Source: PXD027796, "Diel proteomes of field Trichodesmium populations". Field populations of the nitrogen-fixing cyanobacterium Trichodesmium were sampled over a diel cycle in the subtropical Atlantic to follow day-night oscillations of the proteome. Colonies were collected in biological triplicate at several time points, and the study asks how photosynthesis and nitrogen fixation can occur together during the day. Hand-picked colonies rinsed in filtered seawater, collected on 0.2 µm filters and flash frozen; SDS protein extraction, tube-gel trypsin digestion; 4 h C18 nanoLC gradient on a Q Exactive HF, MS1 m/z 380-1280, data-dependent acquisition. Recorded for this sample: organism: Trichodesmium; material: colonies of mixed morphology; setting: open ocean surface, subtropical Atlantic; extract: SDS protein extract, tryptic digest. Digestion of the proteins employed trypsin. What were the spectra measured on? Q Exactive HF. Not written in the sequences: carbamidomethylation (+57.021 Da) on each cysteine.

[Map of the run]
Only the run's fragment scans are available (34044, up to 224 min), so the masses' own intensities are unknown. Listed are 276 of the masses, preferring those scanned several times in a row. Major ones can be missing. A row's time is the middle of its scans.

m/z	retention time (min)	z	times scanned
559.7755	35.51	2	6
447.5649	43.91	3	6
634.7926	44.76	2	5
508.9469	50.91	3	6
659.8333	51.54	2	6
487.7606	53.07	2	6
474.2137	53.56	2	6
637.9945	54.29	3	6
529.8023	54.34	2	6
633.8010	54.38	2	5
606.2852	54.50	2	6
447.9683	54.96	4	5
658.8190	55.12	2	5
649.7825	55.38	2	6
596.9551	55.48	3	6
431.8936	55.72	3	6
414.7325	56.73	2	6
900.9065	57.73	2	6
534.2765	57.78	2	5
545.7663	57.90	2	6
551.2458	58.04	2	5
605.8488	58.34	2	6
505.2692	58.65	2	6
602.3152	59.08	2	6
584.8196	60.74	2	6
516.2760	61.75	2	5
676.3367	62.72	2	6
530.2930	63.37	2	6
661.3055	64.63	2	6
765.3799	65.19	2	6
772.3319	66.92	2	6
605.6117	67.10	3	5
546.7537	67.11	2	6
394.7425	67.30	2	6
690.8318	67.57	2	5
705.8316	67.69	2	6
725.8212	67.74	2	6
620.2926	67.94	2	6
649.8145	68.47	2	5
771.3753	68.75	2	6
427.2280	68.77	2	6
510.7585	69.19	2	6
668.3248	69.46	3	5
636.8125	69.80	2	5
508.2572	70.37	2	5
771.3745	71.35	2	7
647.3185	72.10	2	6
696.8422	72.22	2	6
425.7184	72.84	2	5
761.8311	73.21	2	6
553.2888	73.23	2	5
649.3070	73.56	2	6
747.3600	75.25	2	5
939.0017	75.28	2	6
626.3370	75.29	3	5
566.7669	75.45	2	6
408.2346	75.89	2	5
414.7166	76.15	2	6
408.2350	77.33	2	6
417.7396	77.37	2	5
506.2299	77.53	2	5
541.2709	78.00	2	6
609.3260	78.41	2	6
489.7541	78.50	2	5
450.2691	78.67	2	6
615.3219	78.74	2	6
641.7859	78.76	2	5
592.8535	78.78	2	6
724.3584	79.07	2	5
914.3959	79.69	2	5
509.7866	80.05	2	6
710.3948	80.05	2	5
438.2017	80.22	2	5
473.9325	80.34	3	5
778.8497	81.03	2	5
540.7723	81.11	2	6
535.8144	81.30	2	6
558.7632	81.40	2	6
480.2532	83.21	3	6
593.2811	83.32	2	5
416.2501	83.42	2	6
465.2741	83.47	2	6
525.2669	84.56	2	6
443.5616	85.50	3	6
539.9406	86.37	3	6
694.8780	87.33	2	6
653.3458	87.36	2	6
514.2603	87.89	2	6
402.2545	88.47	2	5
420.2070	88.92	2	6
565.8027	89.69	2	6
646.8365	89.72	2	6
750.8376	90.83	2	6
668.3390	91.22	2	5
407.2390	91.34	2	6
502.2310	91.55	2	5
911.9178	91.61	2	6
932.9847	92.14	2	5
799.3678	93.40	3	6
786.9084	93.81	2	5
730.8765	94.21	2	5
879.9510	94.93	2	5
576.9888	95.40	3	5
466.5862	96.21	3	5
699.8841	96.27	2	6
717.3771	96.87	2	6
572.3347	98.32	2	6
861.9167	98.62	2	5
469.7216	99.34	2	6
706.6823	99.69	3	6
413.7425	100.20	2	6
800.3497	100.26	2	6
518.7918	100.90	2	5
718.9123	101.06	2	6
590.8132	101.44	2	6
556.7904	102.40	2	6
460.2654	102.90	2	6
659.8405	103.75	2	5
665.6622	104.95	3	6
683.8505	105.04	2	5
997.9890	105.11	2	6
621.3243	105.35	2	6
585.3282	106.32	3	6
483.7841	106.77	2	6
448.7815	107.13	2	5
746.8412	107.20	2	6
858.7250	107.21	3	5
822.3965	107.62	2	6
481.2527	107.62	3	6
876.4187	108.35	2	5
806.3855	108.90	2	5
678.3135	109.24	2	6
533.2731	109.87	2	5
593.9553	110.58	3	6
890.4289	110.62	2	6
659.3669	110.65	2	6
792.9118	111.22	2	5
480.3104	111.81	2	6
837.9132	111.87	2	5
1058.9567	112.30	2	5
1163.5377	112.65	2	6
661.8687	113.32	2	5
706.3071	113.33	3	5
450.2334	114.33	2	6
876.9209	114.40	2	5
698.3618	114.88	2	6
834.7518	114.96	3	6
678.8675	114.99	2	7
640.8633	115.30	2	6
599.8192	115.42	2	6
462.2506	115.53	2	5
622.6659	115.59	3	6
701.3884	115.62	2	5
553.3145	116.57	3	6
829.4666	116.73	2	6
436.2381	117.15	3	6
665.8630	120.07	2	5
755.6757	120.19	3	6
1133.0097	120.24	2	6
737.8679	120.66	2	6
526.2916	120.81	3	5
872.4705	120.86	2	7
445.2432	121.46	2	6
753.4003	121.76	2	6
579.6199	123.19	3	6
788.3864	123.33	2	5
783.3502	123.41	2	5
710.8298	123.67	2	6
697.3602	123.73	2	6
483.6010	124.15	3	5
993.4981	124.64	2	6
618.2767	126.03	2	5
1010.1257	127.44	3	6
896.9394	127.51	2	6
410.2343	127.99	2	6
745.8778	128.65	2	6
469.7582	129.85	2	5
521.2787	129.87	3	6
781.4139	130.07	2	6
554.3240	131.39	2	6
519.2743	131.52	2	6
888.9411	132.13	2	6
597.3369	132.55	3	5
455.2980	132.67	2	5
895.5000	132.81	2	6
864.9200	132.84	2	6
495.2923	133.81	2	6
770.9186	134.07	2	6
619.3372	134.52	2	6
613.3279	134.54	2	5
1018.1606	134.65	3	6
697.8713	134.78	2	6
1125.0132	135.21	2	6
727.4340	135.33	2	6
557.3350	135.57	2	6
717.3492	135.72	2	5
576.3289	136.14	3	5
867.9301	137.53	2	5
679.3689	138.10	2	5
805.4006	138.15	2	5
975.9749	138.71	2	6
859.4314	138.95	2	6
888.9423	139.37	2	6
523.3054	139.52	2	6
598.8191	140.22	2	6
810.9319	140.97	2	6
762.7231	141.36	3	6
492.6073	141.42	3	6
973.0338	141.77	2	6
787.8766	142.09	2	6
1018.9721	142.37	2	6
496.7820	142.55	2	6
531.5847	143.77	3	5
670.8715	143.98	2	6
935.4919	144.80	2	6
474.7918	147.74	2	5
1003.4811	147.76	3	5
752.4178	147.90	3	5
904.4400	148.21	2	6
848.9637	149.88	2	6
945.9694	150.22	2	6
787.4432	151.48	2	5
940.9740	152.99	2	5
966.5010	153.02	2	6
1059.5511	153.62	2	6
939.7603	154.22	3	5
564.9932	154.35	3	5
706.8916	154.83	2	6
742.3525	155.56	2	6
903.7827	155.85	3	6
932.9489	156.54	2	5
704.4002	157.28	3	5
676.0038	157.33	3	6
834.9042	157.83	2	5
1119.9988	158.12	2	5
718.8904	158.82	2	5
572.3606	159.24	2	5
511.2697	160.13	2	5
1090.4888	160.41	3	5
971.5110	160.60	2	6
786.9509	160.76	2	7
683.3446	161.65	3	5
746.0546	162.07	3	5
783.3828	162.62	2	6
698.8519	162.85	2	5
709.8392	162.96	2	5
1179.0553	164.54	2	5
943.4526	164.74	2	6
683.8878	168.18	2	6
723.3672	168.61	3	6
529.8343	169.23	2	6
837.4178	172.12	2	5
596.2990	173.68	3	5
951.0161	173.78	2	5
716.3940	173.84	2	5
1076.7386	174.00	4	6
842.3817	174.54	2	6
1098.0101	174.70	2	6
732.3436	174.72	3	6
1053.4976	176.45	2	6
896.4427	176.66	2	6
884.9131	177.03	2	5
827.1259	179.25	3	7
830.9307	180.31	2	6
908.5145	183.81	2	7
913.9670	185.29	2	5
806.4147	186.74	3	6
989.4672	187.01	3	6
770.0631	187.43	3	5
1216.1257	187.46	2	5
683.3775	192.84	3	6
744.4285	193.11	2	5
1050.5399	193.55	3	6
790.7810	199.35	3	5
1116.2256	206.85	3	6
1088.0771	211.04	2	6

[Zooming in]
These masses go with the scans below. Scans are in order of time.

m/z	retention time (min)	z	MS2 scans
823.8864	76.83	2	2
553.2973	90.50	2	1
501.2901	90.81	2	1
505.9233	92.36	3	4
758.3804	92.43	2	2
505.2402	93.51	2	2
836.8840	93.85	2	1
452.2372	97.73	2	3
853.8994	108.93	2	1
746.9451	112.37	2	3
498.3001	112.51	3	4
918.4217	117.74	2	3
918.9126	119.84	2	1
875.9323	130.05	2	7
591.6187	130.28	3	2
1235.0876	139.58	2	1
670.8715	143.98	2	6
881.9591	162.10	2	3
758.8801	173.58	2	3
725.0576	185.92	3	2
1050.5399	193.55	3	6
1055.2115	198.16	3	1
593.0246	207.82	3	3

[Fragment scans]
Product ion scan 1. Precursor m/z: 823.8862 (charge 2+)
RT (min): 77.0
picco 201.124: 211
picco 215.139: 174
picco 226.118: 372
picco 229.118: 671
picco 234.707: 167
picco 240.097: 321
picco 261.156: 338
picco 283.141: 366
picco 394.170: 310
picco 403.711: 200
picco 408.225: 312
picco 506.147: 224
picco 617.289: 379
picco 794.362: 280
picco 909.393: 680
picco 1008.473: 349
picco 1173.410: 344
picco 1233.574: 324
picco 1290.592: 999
Peak identities:
261.156  y2+ +NK
408.225  y3+ +F
794.362  y6+ +EEQ
909.393  y7+ +D
1008.473  y8+ +V
1233.574  y10+ +PQ
617.289  y10++
1290.592  y11+ +G
229.118  b2+ +VE
201.124  a2+
226.118  int PQ
283.141  int QGP
Likeliest peptide: VEQGPQVDEEQFNK
Certainty: 99%

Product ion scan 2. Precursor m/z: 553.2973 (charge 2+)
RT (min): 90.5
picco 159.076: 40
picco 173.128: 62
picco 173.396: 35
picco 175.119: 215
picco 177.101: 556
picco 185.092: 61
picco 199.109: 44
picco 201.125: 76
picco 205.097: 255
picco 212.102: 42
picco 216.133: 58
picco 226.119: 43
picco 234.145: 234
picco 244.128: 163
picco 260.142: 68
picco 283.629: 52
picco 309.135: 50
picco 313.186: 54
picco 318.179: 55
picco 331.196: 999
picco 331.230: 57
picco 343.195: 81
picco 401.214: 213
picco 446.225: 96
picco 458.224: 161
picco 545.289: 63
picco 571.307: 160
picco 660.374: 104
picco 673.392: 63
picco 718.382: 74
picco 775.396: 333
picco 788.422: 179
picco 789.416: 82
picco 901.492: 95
Peak identities:
331.196  y3+ +P[Oxidation]AK
446.225  y4+ +D
545.289  y5+ +V
673.392  y6+ +K
788.422  y7+ +D
901.492  y8+ +L
205.097  b2+ +GF
318.179  b3+ +L
660.374  b6+ +DKV
775.396  b7+ +D
201.125  y2-NH3+
313.186  y3-H2O+
177.101  a2+
185.092  int P[Oxidation]A
216.133  int DK-CO
244.128  int DK
343.195  int DKV
458.224  int DKVD
Likeliest peptide: GFLDKVDP[Oxidation]AK
Certainty: 70%
Runners-up: something else, probability 30%

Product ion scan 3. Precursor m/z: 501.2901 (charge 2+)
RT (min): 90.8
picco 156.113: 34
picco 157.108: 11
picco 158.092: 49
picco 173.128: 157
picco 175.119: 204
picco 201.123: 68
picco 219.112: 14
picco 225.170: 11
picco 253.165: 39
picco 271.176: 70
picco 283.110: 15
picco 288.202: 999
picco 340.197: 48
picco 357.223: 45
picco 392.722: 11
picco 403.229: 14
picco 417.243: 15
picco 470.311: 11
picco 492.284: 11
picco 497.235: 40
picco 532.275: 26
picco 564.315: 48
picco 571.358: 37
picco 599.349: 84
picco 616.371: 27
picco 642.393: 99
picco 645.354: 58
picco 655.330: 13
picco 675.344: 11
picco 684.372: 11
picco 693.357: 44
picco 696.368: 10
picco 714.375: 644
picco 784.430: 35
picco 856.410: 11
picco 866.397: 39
Peak identities:
175.119  y1+ +R
288.202  y2+ +L
403.229  y3+ +D
532.275  y4+ +E
645.354  y5+ +L
201.123  b2+ +SL
357.223  b3+ +R
470.311  b4+ +L
599.349  b5+ +E
714.375  b6+ +D
157.108  y1-H2O+
158.092  y1-NH3+
271.176  y2-NH3+
784.430  y6-NH3+
392.722  y6-NH3++
340.197  b3-NH3+
696.368  b6-H2O+
173.128  a2+
571.358  a5+
492.284  precursor-H2O++
Likeliest peptide: SLRLEDLR
Certainty: 99%

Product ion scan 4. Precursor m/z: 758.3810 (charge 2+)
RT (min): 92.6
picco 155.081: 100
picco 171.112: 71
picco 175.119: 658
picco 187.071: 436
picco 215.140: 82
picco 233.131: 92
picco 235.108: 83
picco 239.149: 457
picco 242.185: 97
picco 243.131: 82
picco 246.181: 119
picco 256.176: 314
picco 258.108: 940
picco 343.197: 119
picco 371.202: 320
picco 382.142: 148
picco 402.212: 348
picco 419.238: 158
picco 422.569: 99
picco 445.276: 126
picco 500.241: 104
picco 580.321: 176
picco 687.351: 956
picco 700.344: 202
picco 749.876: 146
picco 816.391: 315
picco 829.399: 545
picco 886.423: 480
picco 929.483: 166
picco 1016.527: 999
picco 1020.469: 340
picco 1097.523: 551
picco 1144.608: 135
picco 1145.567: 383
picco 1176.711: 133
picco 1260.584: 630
Peak identities: no ion series assigned
Likeliest peptide: unknown

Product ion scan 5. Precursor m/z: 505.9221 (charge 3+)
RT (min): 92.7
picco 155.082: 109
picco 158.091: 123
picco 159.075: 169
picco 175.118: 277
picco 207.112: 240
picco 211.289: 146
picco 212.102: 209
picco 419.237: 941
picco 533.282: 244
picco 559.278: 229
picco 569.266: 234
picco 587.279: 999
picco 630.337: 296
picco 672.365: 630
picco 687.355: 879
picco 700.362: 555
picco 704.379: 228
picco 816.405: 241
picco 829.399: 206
Peak identities: no ion series assigned
Likeliest peptide: no reliable match

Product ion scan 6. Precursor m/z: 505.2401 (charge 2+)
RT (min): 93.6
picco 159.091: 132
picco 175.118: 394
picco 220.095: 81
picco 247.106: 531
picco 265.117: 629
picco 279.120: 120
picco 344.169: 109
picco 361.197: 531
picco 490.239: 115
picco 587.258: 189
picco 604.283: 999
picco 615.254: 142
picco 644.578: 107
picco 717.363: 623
Peak identities:
175.118  y1+ +R
361.197  y2+ +W
490.239  y3+ +E
604.283  y4+ +N
717.363  y5+ +I
344.169  y2-NH3+
587.258  y4-NH3+
265.117  a2+
159.091  imm(W)
Likeliest peptide: EYINEWR
Certainty: 99%

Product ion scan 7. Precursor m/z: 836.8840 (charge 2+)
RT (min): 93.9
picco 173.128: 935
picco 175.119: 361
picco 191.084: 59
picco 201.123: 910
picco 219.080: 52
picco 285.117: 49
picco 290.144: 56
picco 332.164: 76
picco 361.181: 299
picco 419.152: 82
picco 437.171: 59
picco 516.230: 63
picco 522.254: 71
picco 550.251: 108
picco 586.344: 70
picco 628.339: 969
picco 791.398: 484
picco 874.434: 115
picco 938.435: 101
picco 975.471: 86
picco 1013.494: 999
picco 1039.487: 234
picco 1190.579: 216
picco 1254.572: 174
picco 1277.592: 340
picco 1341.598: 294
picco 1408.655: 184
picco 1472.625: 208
Peak identities:
175.119  y1+ +R
290.144  y2+ +D
361.181  y3+ +A
628.339  y6+ +PGI
791.398  y7+ +Y
938.435  y8+ +M[Oxidation]
1039.487  y9+ +T
1254.572  y12+ +GGT
1341.598  y13+ +S
1472.625  y14+ +M
201.123  b2+ +TV
332.164  b3+ +M
874.434  y8-CH4SO+
1190.579  y12-CH4SO+
173.128  a2+
191.084  int MS-CO
219.080  int MS
Likeliest peptide: TVMSGGTTM[Oxidation]YPGIADR
Certainty: 99%

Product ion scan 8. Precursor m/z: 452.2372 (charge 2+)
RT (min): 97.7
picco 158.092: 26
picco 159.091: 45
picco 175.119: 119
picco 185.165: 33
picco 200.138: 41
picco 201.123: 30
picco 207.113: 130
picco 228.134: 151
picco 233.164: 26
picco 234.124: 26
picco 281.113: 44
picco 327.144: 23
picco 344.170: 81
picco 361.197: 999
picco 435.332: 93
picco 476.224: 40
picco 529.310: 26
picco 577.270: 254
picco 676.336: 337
Peak identities:
175.119  y1+ +R
361.197  y2+ +W
577.270  y4+ +SE
676.336  y5+ +V
228.134  b2+ +NI
158.092  y1-NH3+
344.170  y2-NH3+
200.138  a2+
159.091  imm(W)
Likeliest peptide: NIVSEWR
Certainty: 45%
Runners-up: NLVSEWR, probability 45%
These differ only by I and L, which have the same mass.

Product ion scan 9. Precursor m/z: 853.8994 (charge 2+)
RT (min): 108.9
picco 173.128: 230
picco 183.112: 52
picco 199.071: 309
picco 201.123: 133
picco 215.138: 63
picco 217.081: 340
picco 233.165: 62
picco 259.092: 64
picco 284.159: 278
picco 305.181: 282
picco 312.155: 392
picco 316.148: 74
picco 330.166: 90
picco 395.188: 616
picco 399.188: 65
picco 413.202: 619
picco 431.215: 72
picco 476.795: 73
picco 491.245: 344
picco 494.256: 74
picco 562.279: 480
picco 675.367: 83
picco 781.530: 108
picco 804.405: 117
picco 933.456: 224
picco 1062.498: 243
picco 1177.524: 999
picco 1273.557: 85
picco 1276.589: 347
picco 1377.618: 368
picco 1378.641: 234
Peak identities:
562.279  y5+
675.367  y6+ +I
804.405  y7+ +E
933.456  y8+ +E
1062.498  y9+ +E
1177.524  y10+ +D
1276.589  y11+ +V
1377.618  y12+ +T
217.081  b2+ +ES
330.166  b3+ +I
431.215  b4+ +T
199.071  b2-H2O+
312.155  b3-H2O+
413.202  b4-H2O+
173.128  int SI-CO
183.112  int SI-H2O
201.123  int SI
215.138  int IT
259.092  int EE
316.148  int TVD
Likeliest peptide: ESITVDEEEIKAESQ
Certainty: 95%
Runners-up: ESITVDEEEIAKESQ, probability 5%
These differ by one swap of neighbours.

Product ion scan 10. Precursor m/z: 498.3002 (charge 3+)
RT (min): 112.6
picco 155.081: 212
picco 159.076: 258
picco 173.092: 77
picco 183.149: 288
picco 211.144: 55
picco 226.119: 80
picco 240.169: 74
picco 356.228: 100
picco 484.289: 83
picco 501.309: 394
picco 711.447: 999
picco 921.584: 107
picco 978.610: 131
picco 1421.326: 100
Peak identities:
501.309  y4+
711.447  y6+ +PL
356.228  y6++
921.584  y8+ +PI
978.610  y9+ +G
159.076  b2+ +TG
484.289  y4-NH3+
155.081  int GP
173.092  int AT
183.149  int PI-CO
211.144  int PI
Likeliest peptide: TGATAIGPIPLPTKR
Certainty: 90%

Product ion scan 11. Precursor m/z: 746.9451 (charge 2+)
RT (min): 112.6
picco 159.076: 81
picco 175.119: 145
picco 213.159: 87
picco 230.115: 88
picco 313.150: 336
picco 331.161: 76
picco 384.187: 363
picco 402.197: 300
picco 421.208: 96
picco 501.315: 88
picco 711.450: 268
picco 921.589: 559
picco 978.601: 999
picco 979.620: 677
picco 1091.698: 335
Same neutral mass as scan 10, in a different charge state and at about the same time. The peaks in common include scan 10's b2+, y4+, y6+, y8+ and y9+.
Peak identities:
175.119  y1+ +R
501.315  y4+ +PTK
711.450  y6+ +PL
921.589  y8+ +PI
978.601  y9+ +G
1091.698  y10+ +I
159.076  b2+ +TG
230.115  b3+ +A
331.161  b4+ +T
402.197  b5+ +A
313.150  b4-H2O+
384.187  b5-H2O+
Likeliest peptide: TGATAIGPIPLPTKR
Certainty: 99%

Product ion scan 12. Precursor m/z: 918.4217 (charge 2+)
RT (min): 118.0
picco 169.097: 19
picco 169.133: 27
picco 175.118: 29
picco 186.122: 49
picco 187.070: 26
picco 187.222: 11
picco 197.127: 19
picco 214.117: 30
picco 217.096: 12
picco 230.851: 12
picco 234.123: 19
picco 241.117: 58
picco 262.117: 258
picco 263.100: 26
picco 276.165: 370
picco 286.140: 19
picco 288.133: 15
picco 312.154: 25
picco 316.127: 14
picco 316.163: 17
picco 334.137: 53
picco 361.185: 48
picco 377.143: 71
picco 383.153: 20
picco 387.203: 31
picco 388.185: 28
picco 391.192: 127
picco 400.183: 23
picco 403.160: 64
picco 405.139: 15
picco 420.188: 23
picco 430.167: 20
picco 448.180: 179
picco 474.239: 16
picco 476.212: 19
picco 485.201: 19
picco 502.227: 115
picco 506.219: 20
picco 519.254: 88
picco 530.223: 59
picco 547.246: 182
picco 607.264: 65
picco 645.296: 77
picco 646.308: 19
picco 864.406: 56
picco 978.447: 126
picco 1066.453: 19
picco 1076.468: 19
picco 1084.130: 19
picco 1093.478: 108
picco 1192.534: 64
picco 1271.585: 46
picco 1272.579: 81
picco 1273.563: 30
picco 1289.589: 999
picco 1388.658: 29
Peak identities:
175.118  y1+ +R
276.165  y2+ +T
391.192  y3+ +D
506.219  y4+ +D
607.264  y5+ +T
864.406  y8+ +GSI
978.447  y9+ +N
1093.478  y10+ +D
1192.534  y11+ +V
1289.589  y12+ +P
645.296  y12++
1388.658  y13+ +V
187.070  b2+ +AD
334.137  b3+ +F
448.180  b4+ +N
547.246  b5+ +V
1271.585  y12-H2O+
316.127  b3-H2O+
430.167  b4-H2O+
530.223  b5-NH3+
420.188  a4+
519.254  a5+
169.133  int VP-CO
186.122  int NV-CO
197.127  int VP
214.117  int NV
234.123  int FN-CO
262.117  int FN
263.100  int DF
312.154  int PVD
361.185  int FNV
377.143  int DFN
476.212  int DFNV
Likeliest peptide: ADFNVPVDNGSITDDTR
Certainty: 99%

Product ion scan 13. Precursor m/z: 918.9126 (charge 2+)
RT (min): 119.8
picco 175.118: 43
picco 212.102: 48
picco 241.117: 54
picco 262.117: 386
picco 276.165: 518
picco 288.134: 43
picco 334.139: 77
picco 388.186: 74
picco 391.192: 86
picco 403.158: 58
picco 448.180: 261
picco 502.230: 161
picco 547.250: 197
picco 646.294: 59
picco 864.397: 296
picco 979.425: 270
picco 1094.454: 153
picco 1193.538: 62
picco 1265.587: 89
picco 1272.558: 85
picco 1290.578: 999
Compared with scan 12, this peptide measures about 0.98 Da heavier. The peaks in common include that scan's b3+, b4+, b5+, y1+, y2+, y3+ and y8+. Shifted by that mass: that scan's y9+ to 979.425, y10+ to 1094.454, y12+ to 1290.578.
Peak identities:
175.118  y1+ +R
276.165  y2+ +T
391.192  y3+ +D
864.397  y8+
979.425  y9+ +N[Deamidated]
1094.454  y10+ +D
1290.578  y12+ +PV
334.139  b3+ +ADF
448.180  b4+ +N
547.250  b5+ +V
1272.558  y12-H2O+
262.117  int FN
Likeliest peptide: ADFNVPVDN[Deamidated]GSITDDTR
Certainty: 99%

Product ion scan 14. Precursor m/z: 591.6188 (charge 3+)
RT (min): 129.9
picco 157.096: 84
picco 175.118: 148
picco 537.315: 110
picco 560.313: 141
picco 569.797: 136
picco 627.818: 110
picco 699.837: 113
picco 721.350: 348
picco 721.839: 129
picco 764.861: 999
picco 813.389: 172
Peak identities:
175.118  y1+ +R
560.313  y5+
569.797  y10++
721.350  y13++ +TSD
764.861  y14++ +S
813.389  y15++ +P
Likeliest peptide: FPSTSDLESVQGSIQR with a sodium ion in place of a proton (+21.982 Da); the site is not settled
Certainty: 40%
Runners-up: something else, probability 60%

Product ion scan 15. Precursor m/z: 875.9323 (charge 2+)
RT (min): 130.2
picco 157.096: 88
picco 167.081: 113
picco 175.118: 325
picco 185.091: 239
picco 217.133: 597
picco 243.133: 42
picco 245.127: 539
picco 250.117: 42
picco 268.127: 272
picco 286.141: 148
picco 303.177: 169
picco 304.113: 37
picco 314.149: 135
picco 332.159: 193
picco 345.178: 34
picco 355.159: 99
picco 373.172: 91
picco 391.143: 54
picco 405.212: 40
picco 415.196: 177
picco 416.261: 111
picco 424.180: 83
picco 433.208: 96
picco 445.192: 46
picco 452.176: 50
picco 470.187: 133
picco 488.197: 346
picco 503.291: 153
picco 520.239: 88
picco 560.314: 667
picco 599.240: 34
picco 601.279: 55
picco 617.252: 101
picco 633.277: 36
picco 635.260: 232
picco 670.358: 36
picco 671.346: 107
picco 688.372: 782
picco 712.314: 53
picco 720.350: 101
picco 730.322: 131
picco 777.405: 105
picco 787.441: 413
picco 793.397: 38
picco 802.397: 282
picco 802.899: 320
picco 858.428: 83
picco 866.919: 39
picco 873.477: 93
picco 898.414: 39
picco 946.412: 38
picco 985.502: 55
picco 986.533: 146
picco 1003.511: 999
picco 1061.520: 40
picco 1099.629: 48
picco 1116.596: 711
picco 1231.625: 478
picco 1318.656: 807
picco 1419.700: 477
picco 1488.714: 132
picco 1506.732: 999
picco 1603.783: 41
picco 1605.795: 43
Peak identities:
175.118  y1+ +R
303.177  y2+ +Q
416.261  y3+ +I
503.291  y4+ +S
560.314  y5+ +G
688.372  y6+ +Q
787.441  y7+ +V
1003.511  y9+ +ES
1116.596  y10+ +L
1231.625  y11+ +D
1318.656  y12+ +S
1419.700  y13+ +T
1506.732  y14+ +S
1603.783  y15+ +P
802.397  y15++
245.127  b2+ +FP
332.159  b3+ +S
433.208  b4+ +T
520.239  b5+ +S
635.260  b6+ +D
670.358  y6-H2O+
671.346  y6-NH3+
985.502  y9-H2O+
1488.714  y14-H2O+
793.397  y15-H2O++
314.149  b3-H2O+
415.196  b4-H2O+
617.252  b6-H2O+
946.412  b9-H2O+
217.133  a2+
405.212  a4+
866.919  precursor-H2O++
157.096  int PS-CO
167.081  int PS-H2O
185.091  int PS
243.133  int LE
268.127  int PST-H2O
286.141  int PST
304.113  int TSD
373.172  int PSTS
391.143  int STSD
445.192  int SDLE
488.197  int PSTSD
601.279  int PSTSDL
802.899  y15++ M+1
Likeliest peptide: FPSTSDLESVQGSIQR
Certainty: 99%

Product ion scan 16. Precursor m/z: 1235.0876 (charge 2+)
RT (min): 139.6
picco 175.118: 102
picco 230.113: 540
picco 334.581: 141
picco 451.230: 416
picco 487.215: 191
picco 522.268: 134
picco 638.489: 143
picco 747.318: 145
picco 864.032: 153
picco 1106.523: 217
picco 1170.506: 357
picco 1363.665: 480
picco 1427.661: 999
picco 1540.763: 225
Peak identities: no ion series assigned
Likeliest peptide: unassigned

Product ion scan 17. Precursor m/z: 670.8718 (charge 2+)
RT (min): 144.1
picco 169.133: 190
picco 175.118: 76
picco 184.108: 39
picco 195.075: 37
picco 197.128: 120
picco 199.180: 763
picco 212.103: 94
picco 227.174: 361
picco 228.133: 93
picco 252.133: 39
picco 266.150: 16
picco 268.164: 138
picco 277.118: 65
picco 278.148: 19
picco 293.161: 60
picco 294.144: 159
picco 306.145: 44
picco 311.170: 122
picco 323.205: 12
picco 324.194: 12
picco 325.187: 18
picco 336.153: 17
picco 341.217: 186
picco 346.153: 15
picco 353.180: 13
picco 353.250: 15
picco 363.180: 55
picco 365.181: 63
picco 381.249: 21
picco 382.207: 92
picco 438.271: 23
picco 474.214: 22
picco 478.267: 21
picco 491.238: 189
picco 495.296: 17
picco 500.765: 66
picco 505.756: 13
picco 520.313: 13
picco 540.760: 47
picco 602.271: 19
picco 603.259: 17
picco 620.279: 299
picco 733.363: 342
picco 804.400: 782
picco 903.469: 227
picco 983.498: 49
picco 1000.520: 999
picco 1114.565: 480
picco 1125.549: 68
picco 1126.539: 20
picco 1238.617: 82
Peak identities:
175.118  y1+ +R
363.180  y3+ +GM
491.238  y4+ +Q
620.279  y5+ +E
733.363  y6+ +I
804.400  y7+ +A
903.469  y8+ +V
1000.520  y9+ +P
500.765  y9++
1114.565  y10+ +N
227.174  b2+ +LI
341.217  b3+ +N
438.271  b4+ +P
346.153  y3-NH3+
474.214  y4-NH3+
602.271  y5-H2O+
603.259  y5-NH3+
983.498  y9-NH3+
323.205  b3-H2O+
324.194  b3-NH3+
520.313  b5-NH3+
199.180  a2+
169.133  int PV-CO
184.108  int NP-CO
197.128  int PV
212.103  int NP
228.133  int IN
268.164  int PVA
311.170  int NPV
325.187  int INP
381.249  int PVAI
382.207  int NPVA
Likeliest peptide: LINPVAIEQGMR
Certainty: 99%

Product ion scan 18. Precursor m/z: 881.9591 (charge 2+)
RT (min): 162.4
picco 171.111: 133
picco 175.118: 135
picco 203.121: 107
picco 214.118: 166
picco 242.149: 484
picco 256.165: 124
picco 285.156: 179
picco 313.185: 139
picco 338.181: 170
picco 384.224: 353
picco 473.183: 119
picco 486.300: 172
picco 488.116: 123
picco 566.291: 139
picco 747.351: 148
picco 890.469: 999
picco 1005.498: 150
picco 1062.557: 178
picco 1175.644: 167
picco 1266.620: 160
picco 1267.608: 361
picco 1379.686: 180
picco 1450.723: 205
Peak identities:
175.118  y1+ +R
338.181  y2+ +Y
566.291  y4+ +VE
890.469  y7+ +PNL
1005.498  y8+ +D
1379.686  y11+ +LFN
1450.723  y12+ +A
171.111  b2+ +AV
242.149  b3+ +A
313.185  b4+ +A
384.224  b5+ +A
214.118  int AAA
256.165  int AAL
Likeliest peptide: AVAAALFNDPNLVEYR
Certainty: 99%

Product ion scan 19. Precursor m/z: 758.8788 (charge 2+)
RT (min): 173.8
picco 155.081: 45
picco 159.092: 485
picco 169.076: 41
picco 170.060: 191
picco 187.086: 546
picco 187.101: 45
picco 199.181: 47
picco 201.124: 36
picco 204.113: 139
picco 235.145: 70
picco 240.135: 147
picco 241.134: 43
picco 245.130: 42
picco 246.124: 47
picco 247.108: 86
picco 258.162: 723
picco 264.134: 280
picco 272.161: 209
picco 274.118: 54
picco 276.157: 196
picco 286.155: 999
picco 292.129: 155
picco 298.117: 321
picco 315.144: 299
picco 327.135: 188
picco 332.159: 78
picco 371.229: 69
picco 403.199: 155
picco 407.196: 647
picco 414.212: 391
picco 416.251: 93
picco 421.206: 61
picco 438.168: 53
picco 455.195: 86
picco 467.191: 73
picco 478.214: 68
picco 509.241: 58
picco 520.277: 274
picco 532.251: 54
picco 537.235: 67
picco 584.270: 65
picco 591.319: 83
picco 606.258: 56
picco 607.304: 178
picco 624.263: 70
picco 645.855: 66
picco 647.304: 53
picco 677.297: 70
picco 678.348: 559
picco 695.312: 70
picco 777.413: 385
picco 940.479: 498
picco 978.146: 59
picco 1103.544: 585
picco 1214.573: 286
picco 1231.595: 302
Peak identities:
276.157  y2+ +EK
407.196  y3+ +M
520.277  y4+ +I
591.319  y5+ +A
678.348  y6+ +S
777.413  y7+ +V
940.479  y8+ +Y
1103.544  y9+ +Y
1231.595  y10+ +Q
286.155  b2+ +VW
414.212  b3+ +Q
1214.573  y10-NH3+
607.304  y10-H2O++
258.162  a2+
245.130  int IM
264.134  int QY-CO
272.161  int SAI
292.129  int QY
315.144  int WQ
327.135  int YY
371.229  int VSAI
403.199  int SAIM
421.206  int YVSA
455.195  int QYY
159.092  imm(W)
Likeliest peptide: VWQYYVSAIMEK
Certainty: 99%

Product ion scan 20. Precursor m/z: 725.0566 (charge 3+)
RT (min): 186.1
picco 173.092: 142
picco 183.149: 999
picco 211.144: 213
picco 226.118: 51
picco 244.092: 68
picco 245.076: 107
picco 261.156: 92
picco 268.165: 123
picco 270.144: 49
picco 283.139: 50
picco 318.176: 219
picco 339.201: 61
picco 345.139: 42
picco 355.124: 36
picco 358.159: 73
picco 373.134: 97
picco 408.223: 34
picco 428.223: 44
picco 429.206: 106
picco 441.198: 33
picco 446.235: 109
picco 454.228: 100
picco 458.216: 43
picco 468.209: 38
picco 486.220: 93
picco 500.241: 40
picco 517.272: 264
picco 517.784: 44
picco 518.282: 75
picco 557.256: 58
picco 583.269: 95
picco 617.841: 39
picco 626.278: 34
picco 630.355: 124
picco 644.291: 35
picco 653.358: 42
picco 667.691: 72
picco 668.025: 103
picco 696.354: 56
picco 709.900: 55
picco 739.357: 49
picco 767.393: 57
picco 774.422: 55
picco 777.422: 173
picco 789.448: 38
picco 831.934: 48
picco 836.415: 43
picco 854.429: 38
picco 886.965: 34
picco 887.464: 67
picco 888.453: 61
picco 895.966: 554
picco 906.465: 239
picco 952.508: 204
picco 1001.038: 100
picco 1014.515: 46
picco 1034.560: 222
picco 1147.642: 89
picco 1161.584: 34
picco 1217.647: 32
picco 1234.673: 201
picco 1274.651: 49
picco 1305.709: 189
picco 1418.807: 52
Peak identities: no ion series assigned
Likeliest peptide: no peptide assigned

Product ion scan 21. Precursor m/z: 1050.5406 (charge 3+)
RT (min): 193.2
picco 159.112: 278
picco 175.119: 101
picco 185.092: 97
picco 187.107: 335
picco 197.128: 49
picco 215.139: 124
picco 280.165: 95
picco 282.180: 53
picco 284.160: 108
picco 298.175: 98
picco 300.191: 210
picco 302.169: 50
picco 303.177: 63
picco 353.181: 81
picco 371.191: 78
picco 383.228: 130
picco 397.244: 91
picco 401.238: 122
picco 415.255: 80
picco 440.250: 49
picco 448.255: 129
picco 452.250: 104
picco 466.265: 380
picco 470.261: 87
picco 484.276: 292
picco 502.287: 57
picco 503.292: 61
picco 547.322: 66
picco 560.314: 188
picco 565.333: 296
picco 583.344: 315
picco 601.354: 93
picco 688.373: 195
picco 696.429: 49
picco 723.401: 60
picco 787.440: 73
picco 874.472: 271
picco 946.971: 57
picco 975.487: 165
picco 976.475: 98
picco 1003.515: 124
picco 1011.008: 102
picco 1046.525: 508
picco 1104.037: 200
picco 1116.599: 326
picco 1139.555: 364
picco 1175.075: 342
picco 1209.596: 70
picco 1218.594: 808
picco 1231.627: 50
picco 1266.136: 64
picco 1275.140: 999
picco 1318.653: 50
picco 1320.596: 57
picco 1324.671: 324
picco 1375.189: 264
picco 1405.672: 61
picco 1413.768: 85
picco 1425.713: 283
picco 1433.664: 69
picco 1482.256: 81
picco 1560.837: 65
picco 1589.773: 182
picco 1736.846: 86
Peak identities:
175.119  y1+ +R
303.177  y2+ +Q
503.292  y4+ +SI
560.314  y5+ +G
688.373  y6+ +Q
787.440  y7+ +V
874.472  y8+ +S
1003.515  y9+ +E
1116.599  y10+ +L
1231.627  y11+ +D
1318.653  y12+ +S
1589.773  y15+ +PSS
1736.846  y16+ +F
946.971  y17++ +R
975.487  y18++ +G
1011.008  y19++ +A
1046.525  y20++ +A
1104.037  y21++ +D
1139.555  y22++ +A
1175.075  y23++ +A
1275.140  y25++ +VT
1324.671  y26++ +V
1375.189  y27++ +T
1425.713  y28++ +T
1482.256  y29++ +I
187.107  b2+ +SV
300.191  b3+ +I
401.238  b4+ +T
502.287  b5+ +T
601.354  b6+ +V
1413.768  b15+
1560.837  b16+ +F
1266.136  y25-H2O++
282.180  b3-H2O+
383.228  b4-H2O+
484.276  b5-H2O+
583.344  b6-H2O+
159.112  a2+
185.092  int PS
197.128  int IT-H2O
215.139  int IT
284.160  int TTV-H2O
302.169  int TTV
415.255  int VITT
Likeliest peptide: SVITTVVTAADAAGRFPSSSDLESVQGSIQR
Certainty: 99%

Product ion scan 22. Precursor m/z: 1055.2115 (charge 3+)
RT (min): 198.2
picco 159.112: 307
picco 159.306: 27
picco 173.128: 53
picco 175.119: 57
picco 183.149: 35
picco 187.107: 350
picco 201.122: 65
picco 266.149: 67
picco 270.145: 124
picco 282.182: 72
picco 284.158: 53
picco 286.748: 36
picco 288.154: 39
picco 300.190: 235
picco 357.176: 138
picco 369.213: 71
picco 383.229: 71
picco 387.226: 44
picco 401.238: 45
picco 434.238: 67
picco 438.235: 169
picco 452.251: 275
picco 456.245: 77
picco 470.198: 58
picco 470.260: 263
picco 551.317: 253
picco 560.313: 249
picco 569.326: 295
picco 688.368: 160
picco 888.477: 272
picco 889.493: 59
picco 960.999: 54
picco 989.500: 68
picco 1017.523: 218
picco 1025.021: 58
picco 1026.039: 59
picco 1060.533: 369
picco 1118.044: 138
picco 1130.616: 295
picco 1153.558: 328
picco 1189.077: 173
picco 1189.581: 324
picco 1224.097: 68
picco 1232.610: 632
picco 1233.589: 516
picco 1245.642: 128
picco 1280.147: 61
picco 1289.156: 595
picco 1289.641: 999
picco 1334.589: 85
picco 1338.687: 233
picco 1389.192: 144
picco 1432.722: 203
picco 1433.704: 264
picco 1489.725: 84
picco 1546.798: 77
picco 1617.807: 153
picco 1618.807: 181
Peak identities: no ion series assigned
Likeliest peptide: no peptide assigned

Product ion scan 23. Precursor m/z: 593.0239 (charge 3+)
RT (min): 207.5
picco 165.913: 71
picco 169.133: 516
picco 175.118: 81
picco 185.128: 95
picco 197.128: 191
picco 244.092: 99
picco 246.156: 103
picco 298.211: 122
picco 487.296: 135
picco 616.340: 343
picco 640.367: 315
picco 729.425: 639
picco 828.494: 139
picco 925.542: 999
Peak identities:
175.118  y1+ +R
246.156  y2+ +A
616.340  y5+ +E[Methyl]QV
729.425  y6+ +L
828.494  y7+ +V
925.542  y8+ +P
185.128  b2+ +IA
298.211  b3+ +L
640.367  b6+ +VQD
169.133  int VP-CO
197.128  int VP
244.092  int QD
Likeliest peptide: IALVQDLVPVLE[Methyl]QVAR
Certainty: 40%
Runners-up: something else, probability 60%

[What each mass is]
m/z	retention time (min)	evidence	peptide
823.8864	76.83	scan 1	VEQGPQVDEEQFNK
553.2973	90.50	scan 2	GFLDKVDP[Oxidation]AK (uncertain)
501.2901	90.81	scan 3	SLRLEDLR
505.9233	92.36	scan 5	no label
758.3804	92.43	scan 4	no label
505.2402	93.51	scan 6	EYINEWR
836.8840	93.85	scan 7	TVMSGGTTM[Oxidation]YPGIADR
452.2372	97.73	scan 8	NIVSEWR (I or L uncertain)
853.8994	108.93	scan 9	ESITVDEEEIKAESQ
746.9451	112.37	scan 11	TGATAIGPIPLPTKR
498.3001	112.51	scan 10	TGATAIGPIPLPTKR
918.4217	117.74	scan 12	ADFNVPVDNGSITDDTR
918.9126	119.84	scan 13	ADFNVPVDN[Deamidated]GSITDDTR
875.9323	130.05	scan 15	FPSTSDLESVQGSIQR
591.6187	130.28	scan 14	FPSTSDLESVQGSIQR and a sodium ion in place of a proton (+21.982 Da), position not fixed by the fragments (only a guess)
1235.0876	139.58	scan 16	no label
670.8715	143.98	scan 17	LINPVAIEQGMR
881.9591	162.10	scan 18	AVAAALFNDPNLVEYR
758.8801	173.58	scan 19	VWQYYVSAIMEK
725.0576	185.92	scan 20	no label
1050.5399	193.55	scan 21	SVITTVVTAADAAGRFPSSSDLESVQGSIQR
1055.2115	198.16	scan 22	no label
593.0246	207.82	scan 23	IALVQDLVPVLE[Methyl]QVAR (only a guess)